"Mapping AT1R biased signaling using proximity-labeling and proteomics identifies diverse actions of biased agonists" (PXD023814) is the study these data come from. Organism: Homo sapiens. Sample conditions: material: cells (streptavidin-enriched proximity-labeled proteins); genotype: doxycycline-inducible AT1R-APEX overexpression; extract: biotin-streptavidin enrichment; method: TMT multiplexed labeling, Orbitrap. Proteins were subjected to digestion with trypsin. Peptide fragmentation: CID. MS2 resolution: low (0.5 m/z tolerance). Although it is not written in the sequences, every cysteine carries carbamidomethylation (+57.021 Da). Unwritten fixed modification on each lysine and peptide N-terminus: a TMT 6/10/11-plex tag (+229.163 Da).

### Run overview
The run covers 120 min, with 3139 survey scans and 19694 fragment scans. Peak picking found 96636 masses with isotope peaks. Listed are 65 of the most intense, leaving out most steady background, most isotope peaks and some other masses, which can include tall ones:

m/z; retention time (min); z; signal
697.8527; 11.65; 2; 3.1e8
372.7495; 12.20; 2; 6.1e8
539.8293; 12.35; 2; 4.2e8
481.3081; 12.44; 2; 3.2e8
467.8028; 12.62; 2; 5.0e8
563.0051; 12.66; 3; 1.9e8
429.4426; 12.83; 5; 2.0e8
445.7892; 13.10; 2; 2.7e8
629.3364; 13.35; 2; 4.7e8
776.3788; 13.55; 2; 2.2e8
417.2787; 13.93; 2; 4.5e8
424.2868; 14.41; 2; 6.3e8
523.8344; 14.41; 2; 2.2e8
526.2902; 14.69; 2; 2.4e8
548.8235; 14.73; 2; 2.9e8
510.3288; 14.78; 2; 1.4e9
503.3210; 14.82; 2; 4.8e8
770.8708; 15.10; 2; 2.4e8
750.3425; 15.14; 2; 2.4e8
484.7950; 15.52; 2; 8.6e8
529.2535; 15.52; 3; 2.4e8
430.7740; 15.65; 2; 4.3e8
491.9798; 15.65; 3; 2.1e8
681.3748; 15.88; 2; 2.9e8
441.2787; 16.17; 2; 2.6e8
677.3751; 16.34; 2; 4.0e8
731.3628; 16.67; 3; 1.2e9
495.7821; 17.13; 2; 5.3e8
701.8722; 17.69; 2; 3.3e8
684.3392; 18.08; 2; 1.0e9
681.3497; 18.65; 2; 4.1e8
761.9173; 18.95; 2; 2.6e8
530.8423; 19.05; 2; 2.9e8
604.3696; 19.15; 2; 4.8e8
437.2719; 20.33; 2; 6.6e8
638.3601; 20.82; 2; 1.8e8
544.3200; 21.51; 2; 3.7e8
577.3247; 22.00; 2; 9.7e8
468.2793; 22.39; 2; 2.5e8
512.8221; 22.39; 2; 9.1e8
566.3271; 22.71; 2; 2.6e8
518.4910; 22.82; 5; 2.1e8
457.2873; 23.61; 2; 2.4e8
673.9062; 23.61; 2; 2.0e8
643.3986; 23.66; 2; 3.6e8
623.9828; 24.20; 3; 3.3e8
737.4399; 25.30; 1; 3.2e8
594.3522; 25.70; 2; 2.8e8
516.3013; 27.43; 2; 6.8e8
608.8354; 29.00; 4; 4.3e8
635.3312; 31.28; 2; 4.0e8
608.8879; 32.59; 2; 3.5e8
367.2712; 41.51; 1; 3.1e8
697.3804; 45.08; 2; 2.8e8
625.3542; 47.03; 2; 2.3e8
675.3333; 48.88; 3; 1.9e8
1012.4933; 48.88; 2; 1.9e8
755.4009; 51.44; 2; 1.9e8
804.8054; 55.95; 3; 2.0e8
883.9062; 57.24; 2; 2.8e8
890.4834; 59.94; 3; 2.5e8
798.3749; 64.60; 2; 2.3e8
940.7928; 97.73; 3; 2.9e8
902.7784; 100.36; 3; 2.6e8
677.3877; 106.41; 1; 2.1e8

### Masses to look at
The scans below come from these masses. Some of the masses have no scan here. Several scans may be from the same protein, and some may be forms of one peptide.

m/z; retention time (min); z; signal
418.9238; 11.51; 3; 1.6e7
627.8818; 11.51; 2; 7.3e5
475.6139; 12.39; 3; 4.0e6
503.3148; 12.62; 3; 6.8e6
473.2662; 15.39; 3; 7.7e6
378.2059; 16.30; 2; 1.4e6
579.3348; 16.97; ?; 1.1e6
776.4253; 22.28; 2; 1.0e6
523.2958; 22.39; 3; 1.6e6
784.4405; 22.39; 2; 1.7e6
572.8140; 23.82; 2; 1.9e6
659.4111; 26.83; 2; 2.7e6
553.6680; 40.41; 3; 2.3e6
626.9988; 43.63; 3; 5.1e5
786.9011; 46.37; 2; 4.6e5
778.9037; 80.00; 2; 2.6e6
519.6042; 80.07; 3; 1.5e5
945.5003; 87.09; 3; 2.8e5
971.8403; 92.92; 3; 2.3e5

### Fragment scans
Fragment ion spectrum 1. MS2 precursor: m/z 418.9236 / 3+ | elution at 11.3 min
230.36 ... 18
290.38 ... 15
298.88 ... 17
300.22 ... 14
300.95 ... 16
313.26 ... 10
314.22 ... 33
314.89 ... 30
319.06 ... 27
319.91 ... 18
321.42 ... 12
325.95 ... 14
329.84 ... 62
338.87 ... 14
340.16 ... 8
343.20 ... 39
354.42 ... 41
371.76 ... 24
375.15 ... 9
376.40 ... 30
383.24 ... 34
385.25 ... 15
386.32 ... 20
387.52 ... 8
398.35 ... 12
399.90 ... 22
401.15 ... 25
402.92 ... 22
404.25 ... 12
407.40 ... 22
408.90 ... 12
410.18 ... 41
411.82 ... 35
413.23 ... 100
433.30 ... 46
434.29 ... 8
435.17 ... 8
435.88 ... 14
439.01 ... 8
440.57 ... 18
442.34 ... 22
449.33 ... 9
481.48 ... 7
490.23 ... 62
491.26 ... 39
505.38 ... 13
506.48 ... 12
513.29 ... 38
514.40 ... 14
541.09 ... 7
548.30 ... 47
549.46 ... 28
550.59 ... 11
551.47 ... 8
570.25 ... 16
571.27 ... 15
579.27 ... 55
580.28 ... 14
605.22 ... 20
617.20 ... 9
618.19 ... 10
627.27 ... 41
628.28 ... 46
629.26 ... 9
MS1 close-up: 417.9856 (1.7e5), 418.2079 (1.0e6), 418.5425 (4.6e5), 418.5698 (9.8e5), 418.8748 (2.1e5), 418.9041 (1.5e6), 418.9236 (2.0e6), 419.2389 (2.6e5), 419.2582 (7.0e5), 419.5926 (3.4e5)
Call: IVHQDGK (95%)
Source protein: Isoform 2 of Dedicator of cytokinesis protein 7 (DOCK7, Q96N67-2) (or a close relative)
Marked peaks: 290.38 b3++, 338.87 y4++, 343.20 b1, 354.42 b4++, 376.40 y1, 407.40 y5++, 411.82 b5++, 413.23 precursor-H2O+++, 433.30 y2, 434.29 y2 iso1, 442.34 b2, 548.30 y3

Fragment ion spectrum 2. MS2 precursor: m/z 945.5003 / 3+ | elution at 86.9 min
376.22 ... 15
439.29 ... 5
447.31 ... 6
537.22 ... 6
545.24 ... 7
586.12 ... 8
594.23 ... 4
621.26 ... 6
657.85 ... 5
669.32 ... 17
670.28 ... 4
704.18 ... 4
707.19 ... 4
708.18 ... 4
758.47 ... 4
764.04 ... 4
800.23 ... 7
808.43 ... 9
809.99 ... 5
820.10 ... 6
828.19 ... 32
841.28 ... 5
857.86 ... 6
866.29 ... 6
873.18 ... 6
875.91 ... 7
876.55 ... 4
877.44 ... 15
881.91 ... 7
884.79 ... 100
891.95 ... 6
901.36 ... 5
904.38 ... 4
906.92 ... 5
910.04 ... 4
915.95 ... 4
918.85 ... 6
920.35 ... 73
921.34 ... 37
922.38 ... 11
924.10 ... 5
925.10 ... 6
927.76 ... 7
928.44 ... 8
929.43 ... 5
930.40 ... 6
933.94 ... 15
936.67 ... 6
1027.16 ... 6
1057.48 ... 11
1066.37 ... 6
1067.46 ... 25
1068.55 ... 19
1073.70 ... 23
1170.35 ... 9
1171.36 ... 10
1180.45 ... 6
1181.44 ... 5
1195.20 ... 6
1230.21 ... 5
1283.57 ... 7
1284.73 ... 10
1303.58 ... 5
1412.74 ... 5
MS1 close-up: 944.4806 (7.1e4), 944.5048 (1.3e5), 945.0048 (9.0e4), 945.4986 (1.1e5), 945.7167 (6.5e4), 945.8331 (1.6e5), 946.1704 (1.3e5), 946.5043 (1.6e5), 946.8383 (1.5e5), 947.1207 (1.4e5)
Call: CPVDNEILLENQLFPDNFAK (99%)
Source protein: TNF receptor-associated factor 6 (TRAF6, Q9Y4K3)
Marked peaks: 376.22 y1, 447.31 y2, 586.12 b3, 594.23 y3, 828.19 b12++, 884.79 b13++, 920.35 y6, 921.34 y6 iso1, 1057.48 b7, 1067.46 y7, 1068.55 y7 iso1, 1170.35 b8, 1180.45 y8, 1181.44 y8 iso1, 1230.21 b19++, 1283.57 b9, 1412.74 b10

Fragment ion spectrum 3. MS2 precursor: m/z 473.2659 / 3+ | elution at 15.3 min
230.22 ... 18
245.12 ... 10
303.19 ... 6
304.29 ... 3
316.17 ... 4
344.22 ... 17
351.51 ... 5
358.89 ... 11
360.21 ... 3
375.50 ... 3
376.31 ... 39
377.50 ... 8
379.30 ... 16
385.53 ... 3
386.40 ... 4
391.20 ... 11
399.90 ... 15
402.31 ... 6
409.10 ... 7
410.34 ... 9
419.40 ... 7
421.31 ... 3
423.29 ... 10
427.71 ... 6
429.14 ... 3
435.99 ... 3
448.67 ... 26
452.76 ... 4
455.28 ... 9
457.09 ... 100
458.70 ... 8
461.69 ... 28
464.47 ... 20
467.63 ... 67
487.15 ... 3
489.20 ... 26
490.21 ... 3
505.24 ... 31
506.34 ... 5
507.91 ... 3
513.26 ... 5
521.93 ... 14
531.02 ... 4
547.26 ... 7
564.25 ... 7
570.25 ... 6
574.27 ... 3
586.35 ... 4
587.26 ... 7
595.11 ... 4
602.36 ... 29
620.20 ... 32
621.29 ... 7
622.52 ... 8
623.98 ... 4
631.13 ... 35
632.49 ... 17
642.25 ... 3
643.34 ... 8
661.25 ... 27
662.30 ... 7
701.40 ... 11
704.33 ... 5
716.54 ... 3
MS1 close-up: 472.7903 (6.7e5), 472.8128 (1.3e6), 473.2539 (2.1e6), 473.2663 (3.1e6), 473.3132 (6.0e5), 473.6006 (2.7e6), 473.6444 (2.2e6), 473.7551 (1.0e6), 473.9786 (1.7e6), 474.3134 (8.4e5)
Call: FAVNHDEK (99%)
Source protein: Rho GTPase-activating protein 12 (ARHGAP12, Q8IWW6)
Marked peaks: 376.31 y1, 377.50 y1 iso1, 379.30 y4++, 399.90 b5++, 457.09 b6++, 467.63 precursor-H2O+++, 505.24 y2, 506.34 y2 iso1, 521.93 b7++, 547.26 b3, 602.36 y3-H2O, 620.20 y3, 621.29 y3 iso1, 661.25 b4, 662.30 b4 iso1

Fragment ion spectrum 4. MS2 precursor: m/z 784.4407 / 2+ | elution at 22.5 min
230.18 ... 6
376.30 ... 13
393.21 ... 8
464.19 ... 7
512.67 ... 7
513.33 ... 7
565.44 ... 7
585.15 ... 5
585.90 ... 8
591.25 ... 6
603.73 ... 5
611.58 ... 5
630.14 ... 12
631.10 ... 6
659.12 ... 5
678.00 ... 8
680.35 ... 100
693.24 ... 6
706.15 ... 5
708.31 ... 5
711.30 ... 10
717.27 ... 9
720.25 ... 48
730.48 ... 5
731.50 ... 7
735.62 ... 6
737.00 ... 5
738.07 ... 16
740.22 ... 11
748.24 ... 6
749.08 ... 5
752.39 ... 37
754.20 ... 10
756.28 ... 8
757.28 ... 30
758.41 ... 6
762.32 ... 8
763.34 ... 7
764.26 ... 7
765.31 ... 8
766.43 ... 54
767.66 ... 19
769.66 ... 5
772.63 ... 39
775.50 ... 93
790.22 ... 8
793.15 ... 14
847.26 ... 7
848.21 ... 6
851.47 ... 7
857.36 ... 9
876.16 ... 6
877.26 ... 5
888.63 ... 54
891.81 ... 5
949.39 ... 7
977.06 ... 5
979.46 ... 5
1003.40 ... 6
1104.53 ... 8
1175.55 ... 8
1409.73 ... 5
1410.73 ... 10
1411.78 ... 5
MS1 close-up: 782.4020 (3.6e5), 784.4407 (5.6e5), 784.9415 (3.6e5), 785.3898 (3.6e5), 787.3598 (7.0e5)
Call: YATDIPSSQK (99%)
Source protein: Adenomatous polyposis coli protein (APC, P25054)
Marked peaks: 376.30 y1, 393.21 b1, 464.19 b2, 565.44 b3, 591.25 y3, 680.35 b4, 793.15 b5, 888.63 y6, 1003.40 y7, 1104.53 y8

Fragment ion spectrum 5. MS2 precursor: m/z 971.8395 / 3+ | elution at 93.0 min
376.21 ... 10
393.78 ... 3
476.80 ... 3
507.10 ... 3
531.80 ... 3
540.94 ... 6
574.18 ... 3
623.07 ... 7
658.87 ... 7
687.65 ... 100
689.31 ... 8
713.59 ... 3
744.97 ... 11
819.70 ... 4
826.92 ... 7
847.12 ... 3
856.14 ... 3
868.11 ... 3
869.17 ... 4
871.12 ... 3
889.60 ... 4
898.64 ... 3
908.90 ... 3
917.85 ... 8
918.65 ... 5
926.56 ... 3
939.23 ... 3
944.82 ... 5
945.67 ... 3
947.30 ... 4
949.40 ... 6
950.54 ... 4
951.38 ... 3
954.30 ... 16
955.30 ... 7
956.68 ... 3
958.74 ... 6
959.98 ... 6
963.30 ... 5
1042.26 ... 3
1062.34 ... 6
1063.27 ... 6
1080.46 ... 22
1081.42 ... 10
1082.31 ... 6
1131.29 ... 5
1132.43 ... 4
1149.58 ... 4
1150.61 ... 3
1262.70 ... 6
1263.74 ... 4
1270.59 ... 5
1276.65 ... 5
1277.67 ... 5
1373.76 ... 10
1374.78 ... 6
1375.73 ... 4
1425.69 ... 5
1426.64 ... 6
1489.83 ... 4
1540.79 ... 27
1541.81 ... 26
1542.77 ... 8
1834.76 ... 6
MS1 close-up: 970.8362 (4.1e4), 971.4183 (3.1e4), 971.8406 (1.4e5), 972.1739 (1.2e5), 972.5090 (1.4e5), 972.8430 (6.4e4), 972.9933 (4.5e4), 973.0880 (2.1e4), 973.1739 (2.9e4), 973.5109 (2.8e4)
Call: SQEDPYLSIYDPPVPDFTIMK (99%)
Source protein: Mannose-6-phosphate isomerase (MPI, P34949)
Marked peaks: 376.21 y1, 540.94 y7++, 574.18 b3, 687.65 y10++, 689.31 b4, 744.97 y11++, 868.11 b13++, 926.56 y14++, 949.40 b6, 950.54 b6 iso1, 1080.46 y7, 1081.42 y7 iso1, 1149.58 b8, 1150.61 b8 iso1, 1262.70 b9, 1263.74 b9 iso1, 1276.65 y9, 1277.67 y9 iso1, 1373.76 y10, 1374.78 y10 iso1, 1425.69 b10, 1426.64 b10 iso1, 1540.79 b11, 1541.81 b11 iso1

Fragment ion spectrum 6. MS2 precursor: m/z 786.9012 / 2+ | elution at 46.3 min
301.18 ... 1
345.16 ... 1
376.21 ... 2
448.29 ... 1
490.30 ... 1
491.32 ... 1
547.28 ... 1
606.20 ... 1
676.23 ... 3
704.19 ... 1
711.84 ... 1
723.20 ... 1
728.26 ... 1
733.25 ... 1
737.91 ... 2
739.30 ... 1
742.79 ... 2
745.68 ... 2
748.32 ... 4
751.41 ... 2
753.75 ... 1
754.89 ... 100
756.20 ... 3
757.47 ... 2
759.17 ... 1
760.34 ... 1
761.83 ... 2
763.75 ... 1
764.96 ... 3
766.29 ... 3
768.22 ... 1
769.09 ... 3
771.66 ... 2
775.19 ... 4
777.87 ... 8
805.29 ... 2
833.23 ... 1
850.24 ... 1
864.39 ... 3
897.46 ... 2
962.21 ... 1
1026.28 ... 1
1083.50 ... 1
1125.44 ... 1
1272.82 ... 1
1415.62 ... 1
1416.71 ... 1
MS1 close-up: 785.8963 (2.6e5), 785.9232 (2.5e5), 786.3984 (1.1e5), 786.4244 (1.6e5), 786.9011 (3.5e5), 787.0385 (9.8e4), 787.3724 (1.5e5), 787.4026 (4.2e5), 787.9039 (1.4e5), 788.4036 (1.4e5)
Call: AFVEEM[Oxidation]FEAVR (90%)
Source protein: Microfibril-associated glycoprotein 3 (MFAP3, P55082)
Marked peaks: 676.23 b4, 777.87 precursor-H2O++

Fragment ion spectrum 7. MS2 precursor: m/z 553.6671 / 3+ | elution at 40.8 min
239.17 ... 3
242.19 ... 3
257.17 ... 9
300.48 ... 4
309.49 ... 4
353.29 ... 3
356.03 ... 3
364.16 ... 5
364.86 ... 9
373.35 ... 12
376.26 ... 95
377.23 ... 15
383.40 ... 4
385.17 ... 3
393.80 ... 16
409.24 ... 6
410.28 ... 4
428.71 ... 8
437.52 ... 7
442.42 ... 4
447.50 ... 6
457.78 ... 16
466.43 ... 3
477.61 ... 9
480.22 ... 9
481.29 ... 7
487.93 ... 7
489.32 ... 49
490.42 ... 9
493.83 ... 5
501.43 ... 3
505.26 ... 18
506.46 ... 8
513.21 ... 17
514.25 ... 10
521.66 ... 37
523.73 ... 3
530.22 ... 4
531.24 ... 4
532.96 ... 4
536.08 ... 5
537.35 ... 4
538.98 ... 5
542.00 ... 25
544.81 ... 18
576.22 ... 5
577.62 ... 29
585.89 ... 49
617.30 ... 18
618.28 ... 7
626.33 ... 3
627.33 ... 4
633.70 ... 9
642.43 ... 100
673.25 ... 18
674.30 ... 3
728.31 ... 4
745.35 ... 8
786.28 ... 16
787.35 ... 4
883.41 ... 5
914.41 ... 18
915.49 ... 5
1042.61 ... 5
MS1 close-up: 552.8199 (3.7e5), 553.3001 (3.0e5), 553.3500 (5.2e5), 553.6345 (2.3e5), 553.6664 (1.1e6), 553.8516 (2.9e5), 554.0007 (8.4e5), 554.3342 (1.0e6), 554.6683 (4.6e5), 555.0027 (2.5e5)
Call: LNSELQQQLK (99%)
Source protein: RalBP1-associated Eps domain-containing protein 1 (REPS1, Q96D71) (or a close relative)
Marked peaks: 373.35 y4++, 376.26 y1, 377.23 y1 iso1, 393.80 b5++, 457.78 b6++, 489.32 y2, 490.42 y2 iso1, 493.83 y6++, 521.66 b7++, 585.89 b8++, 617.30 y3, 618.28 y3 iso1, 642.43 b9++, 673.25 b4, 674.30 b4 iso1, 745.35 y4, 786.28 b5, 787.35 b5 iso1, 914.41 b6, 915.49 b6 iso1, 1042.61 b7

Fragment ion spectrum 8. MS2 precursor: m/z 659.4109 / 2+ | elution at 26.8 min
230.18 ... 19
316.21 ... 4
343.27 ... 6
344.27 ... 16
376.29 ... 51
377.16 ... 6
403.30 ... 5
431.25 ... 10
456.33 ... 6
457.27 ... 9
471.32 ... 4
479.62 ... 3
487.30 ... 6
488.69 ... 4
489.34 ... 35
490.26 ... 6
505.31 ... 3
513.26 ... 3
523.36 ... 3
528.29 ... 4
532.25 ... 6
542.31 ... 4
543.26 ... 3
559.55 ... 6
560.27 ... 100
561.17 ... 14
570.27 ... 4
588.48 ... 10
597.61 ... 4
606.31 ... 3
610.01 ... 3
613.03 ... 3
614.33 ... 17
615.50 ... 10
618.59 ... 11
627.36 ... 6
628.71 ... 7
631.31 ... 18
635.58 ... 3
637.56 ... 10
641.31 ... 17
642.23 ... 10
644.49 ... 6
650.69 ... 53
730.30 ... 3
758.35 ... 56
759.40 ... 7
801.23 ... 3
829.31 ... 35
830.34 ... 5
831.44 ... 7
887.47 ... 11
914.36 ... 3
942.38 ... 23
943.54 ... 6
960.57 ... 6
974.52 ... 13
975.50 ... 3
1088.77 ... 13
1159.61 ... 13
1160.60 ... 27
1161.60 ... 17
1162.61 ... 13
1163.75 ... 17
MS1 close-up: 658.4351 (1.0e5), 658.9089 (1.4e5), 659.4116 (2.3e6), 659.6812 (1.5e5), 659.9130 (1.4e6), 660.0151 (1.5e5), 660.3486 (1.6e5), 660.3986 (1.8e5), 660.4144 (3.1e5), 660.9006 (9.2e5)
Call: NSEVVAIK (98%)
Source protein: Serine/threonine-protein kinase TAO2 (TAOK2, Q9UL54)
Marked peaks: 316.21 a1, 344.27 b1, 376.29 y1, 377.16 y1 iso1, 403.30 a2, 431.25 b2, 471.32 y2-H2O, 489.34 y2, 490.26 y2 iso1, 532.25 a3, 560.27 y3 or b3, 631.31 a4, 641.31 b4-H2O, 650.69 precursor-H2O++, 730.30 a5, 758.35 y5 or b5, 829.31 b6, 830.34 b6 iso1, 887.47 y6, 942.38 b7, 943.54 b7 iso1, 974.52 y7, 975.50 y7 iso1

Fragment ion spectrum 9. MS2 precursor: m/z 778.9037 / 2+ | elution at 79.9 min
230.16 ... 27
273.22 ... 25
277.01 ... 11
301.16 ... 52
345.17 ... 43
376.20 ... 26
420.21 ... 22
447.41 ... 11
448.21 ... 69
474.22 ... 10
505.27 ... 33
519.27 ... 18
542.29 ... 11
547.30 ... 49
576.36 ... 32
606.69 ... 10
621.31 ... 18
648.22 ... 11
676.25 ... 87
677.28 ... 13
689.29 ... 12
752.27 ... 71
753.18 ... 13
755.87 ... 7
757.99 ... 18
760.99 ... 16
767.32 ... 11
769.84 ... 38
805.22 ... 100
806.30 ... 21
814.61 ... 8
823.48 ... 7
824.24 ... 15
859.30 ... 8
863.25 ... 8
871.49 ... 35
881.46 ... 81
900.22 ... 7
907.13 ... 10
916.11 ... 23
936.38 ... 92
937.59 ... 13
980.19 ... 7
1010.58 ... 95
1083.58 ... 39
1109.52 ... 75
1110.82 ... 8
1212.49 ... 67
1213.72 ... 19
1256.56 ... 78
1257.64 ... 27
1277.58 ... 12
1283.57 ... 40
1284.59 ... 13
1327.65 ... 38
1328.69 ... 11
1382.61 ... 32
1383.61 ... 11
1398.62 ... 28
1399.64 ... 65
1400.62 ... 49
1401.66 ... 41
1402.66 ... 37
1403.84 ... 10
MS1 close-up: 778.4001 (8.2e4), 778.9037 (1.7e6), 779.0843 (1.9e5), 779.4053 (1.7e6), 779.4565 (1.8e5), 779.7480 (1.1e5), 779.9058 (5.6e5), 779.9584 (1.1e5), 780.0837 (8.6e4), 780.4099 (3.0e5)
Call: AFVEEMFEAVR (99%)
Source protein: Microfibril-associated glycoprotein 3 (MFAP3, P55082)
Marked peaks: 273.22 a1, 301.16 b1, 345.17 y3, 420.21 a2, 448.21 b2, 474.22 y4, 519.27 a3, 547.30 b3, 621.31 y5, 676.25 b4, 677.28 b4 iso1, 752.27 y6, 753.18 y6 iso1, 769.84 precursor-H2O++, 881.46 y7, 936.38 b6, 1010.58 y8, 1083.58 b7, 1109.52 y9, 1212.49 b8, 1256.56 y10, 1257.64 y10 iso1, 1283.57 b9, 1284.59 b9 iso1, 1382.61 b10, 1383.61 b10 iso1

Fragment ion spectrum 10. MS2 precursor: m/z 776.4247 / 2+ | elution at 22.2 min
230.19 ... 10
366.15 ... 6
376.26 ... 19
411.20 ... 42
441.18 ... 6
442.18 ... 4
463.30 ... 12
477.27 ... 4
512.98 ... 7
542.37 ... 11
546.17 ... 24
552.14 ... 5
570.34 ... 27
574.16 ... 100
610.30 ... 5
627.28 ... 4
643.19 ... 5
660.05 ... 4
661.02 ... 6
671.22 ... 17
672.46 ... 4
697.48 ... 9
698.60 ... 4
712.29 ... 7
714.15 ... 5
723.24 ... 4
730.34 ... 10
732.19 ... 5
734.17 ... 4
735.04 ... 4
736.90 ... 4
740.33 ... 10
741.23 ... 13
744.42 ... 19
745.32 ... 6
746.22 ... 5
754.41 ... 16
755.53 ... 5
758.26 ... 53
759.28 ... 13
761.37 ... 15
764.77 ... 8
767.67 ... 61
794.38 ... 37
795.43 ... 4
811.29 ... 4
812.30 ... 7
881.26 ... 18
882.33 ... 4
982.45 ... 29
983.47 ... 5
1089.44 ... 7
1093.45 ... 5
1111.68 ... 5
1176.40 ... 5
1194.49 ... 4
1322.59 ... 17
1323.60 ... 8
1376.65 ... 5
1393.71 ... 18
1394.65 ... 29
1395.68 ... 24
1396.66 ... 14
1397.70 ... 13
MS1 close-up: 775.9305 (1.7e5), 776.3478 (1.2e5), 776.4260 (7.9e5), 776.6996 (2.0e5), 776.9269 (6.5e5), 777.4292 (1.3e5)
Call: PNETSPSFSK (99%)
Source protein: Ataxin-2 (ATXN2, Q99700)
Marked peaks: 376.26 y1, 441.18 b2, 463.30 y2, 542.37 a3, 552.14 b3-H2O, 570.34 b3, 610.30 y3, 643.19 a4, 671.22 b4, 697.48 y4, 698.60 y4 iso1, 730.34 a5, 740.33 b5-H2O, 741.23 b5-NH3, 758.26 b5, 759.28 b5 iso1, 767.67 precursor-H2O++, 794.38 y5, 795.43 y5 iso1, 881.26 y6, 882.33 y6 iso1, 982.45 y7, 983.47 y7 iso1, 1089.44 b8, 1093.45 y8-H2O, 1111.68 y8, 1176.40 b9

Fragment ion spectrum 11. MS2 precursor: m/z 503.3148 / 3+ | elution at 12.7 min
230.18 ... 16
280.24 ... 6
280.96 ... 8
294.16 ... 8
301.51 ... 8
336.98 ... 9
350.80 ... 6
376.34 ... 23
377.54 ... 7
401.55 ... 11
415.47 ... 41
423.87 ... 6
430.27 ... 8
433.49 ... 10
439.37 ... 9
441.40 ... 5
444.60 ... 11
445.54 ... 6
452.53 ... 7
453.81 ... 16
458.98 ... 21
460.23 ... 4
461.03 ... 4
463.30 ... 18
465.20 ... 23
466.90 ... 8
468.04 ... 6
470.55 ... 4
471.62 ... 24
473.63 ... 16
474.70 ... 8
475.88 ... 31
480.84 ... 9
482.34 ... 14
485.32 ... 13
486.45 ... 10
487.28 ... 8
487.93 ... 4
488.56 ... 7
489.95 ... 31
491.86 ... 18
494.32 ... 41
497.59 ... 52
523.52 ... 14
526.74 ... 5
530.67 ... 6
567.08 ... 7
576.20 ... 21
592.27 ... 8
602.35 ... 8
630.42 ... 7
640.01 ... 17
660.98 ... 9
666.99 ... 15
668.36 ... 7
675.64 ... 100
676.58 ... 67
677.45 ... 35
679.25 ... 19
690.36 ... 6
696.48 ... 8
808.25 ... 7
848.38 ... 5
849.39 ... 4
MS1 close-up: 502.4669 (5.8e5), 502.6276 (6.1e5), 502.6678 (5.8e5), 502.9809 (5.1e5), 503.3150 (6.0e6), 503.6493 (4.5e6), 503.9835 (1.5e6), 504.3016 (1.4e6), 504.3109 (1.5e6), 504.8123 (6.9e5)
Call: KIESESK (99%)
Source protein: Adenomatous polyposis coli protein (APC, P25054)
Marked peaks: 294.16 b1++, 376.34 y1, 377.54 y1 iso1, 415.47 b3++, 458.98 b4++, 463.30 y2, 497.59 precursor-H2O+++, 523.52 b5++, 592.27 y3, 679.25 y4

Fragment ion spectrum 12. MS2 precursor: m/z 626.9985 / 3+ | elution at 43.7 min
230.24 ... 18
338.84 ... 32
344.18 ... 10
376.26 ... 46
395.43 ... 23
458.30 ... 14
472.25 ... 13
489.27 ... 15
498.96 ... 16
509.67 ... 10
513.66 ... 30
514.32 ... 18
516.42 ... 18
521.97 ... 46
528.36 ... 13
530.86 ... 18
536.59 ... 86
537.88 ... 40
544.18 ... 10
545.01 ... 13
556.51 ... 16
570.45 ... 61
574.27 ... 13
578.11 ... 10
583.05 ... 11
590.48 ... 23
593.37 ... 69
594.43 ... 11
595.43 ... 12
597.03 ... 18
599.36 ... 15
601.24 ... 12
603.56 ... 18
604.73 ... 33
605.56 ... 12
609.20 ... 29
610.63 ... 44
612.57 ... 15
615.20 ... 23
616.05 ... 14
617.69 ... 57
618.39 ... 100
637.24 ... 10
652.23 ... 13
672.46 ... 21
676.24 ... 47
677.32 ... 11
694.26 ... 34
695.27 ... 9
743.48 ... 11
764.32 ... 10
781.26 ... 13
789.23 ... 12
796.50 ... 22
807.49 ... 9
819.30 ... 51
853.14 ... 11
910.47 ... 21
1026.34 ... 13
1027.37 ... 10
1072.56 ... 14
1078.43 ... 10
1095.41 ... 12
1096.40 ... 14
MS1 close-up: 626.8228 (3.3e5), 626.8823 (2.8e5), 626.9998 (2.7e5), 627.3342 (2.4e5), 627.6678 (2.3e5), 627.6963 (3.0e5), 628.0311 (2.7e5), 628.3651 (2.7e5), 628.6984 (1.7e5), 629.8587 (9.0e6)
Call: DCNSLPGVLGTCK (99%)
Source protein: Ephrin type-A receptor 7 (EPHA7, Q15375)
Marked peaks: 376.26 y1, 530.86 y8++, 536.59 b8++ or y2, 593.37 b9++, 601.24 b3-H2O, 637.24 y3, 672.46 b11++, 694.26 y4, 695.27 y4 iso1, 743.48 b12-H2O++, 807.49 y5, 819.30 b5, 1072.56 b8

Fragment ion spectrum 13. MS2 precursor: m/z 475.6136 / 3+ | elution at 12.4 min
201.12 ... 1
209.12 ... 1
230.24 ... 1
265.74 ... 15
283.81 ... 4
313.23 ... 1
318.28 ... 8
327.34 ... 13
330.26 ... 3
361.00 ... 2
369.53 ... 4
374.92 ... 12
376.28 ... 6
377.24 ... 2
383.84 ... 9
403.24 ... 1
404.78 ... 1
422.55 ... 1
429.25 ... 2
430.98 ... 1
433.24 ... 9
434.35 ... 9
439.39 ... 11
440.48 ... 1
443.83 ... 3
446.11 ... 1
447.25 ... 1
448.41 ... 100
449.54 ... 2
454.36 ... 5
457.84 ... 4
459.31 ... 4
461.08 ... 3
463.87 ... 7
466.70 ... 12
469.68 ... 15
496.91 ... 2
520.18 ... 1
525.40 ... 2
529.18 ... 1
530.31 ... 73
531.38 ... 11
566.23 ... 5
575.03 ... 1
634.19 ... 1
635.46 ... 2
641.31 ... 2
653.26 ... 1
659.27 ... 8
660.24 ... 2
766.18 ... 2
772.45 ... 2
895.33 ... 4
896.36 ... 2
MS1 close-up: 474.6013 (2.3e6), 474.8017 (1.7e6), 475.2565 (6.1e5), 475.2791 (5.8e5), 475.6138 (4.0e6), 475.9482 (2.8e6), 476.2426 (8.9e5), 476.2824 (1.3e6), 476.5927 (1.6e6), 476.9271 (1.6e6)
Call: GAAHSLEPGK (99%)
Source protein: Ephrin-B3 (EFNB3, Q15768)
Marked peaks: 265.74 y3++, 283.81 b4++, 318.28 b5-H2O++, 327.34 b5++, 374.92 b6-H2O++, 376.28 y1, 377.24 y1 iso1, 383.84 b6++, 433.24 y2, 439.39 b7-H2O++, 448.41 b7++, 469.68 precursor-H2O+++, 496.91 b8++, 530.31 y3, 531.38 y3 iso1, 566.23 b4, 659.27 y4, 660.24 y4 iso1, 772.45 y5, 895.33 b7, 896.36 b7 iso1

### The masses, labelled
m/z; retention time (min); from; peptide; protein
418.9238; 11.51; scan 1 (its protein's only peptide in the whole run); IVHQDGK; DOCK7 (or a close relative) (rests on one peptide)
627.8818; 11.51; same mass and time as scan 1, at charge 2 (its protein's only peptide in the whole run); IVHQDGK; DOCK7 (or a close relative) (rests on one peptide)
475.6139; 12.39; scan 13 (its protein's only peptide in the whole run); GAAHSLEPGK; EFNB3 (rests on one peptide)
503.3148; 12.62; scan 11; KIESESK; APC
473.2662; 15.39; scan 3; FAVNHDEK; ARHGAP12
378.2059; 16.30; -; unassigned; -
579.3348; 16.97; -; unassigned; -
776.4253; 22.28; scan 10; PNETSPSFSK; ATXN2
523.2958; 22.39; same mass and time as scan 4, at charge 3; YATDIPSSQK; APC
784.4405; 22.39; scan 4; YATDIPSSQK; APC
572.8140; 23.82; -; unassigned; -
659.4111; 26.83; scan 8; NSEVVAIK; TAOK2
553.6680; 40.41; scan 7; LNSELQQQLK; REPS1 (or a close relative)
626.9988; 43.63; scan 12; DCNSLPGVLGTCK; EPHA7
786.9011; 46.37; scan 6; AFVEEM[Oxidation]FEAVR; MFAP3
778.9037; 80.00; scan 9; AFVEEMFEAVR; MFAP3
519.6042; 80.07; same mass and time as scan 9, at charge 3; AFVEEMFEAVR; MFAP3
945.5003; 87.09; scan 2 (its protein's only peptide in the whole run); CPVDNEILLENQLFPDNFAK; TRAF6 (rests on one peptide)
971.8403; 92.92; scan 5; SQEDPYLSIYDPPVPDFTIMK; MPI

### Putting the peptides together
- Scans 4 and 11: 2 peptides of Adenomatous polyposis coli protein (APC, P25054). These scans cover residues 1183-1192 and 2180-2186 of its 2843 residues.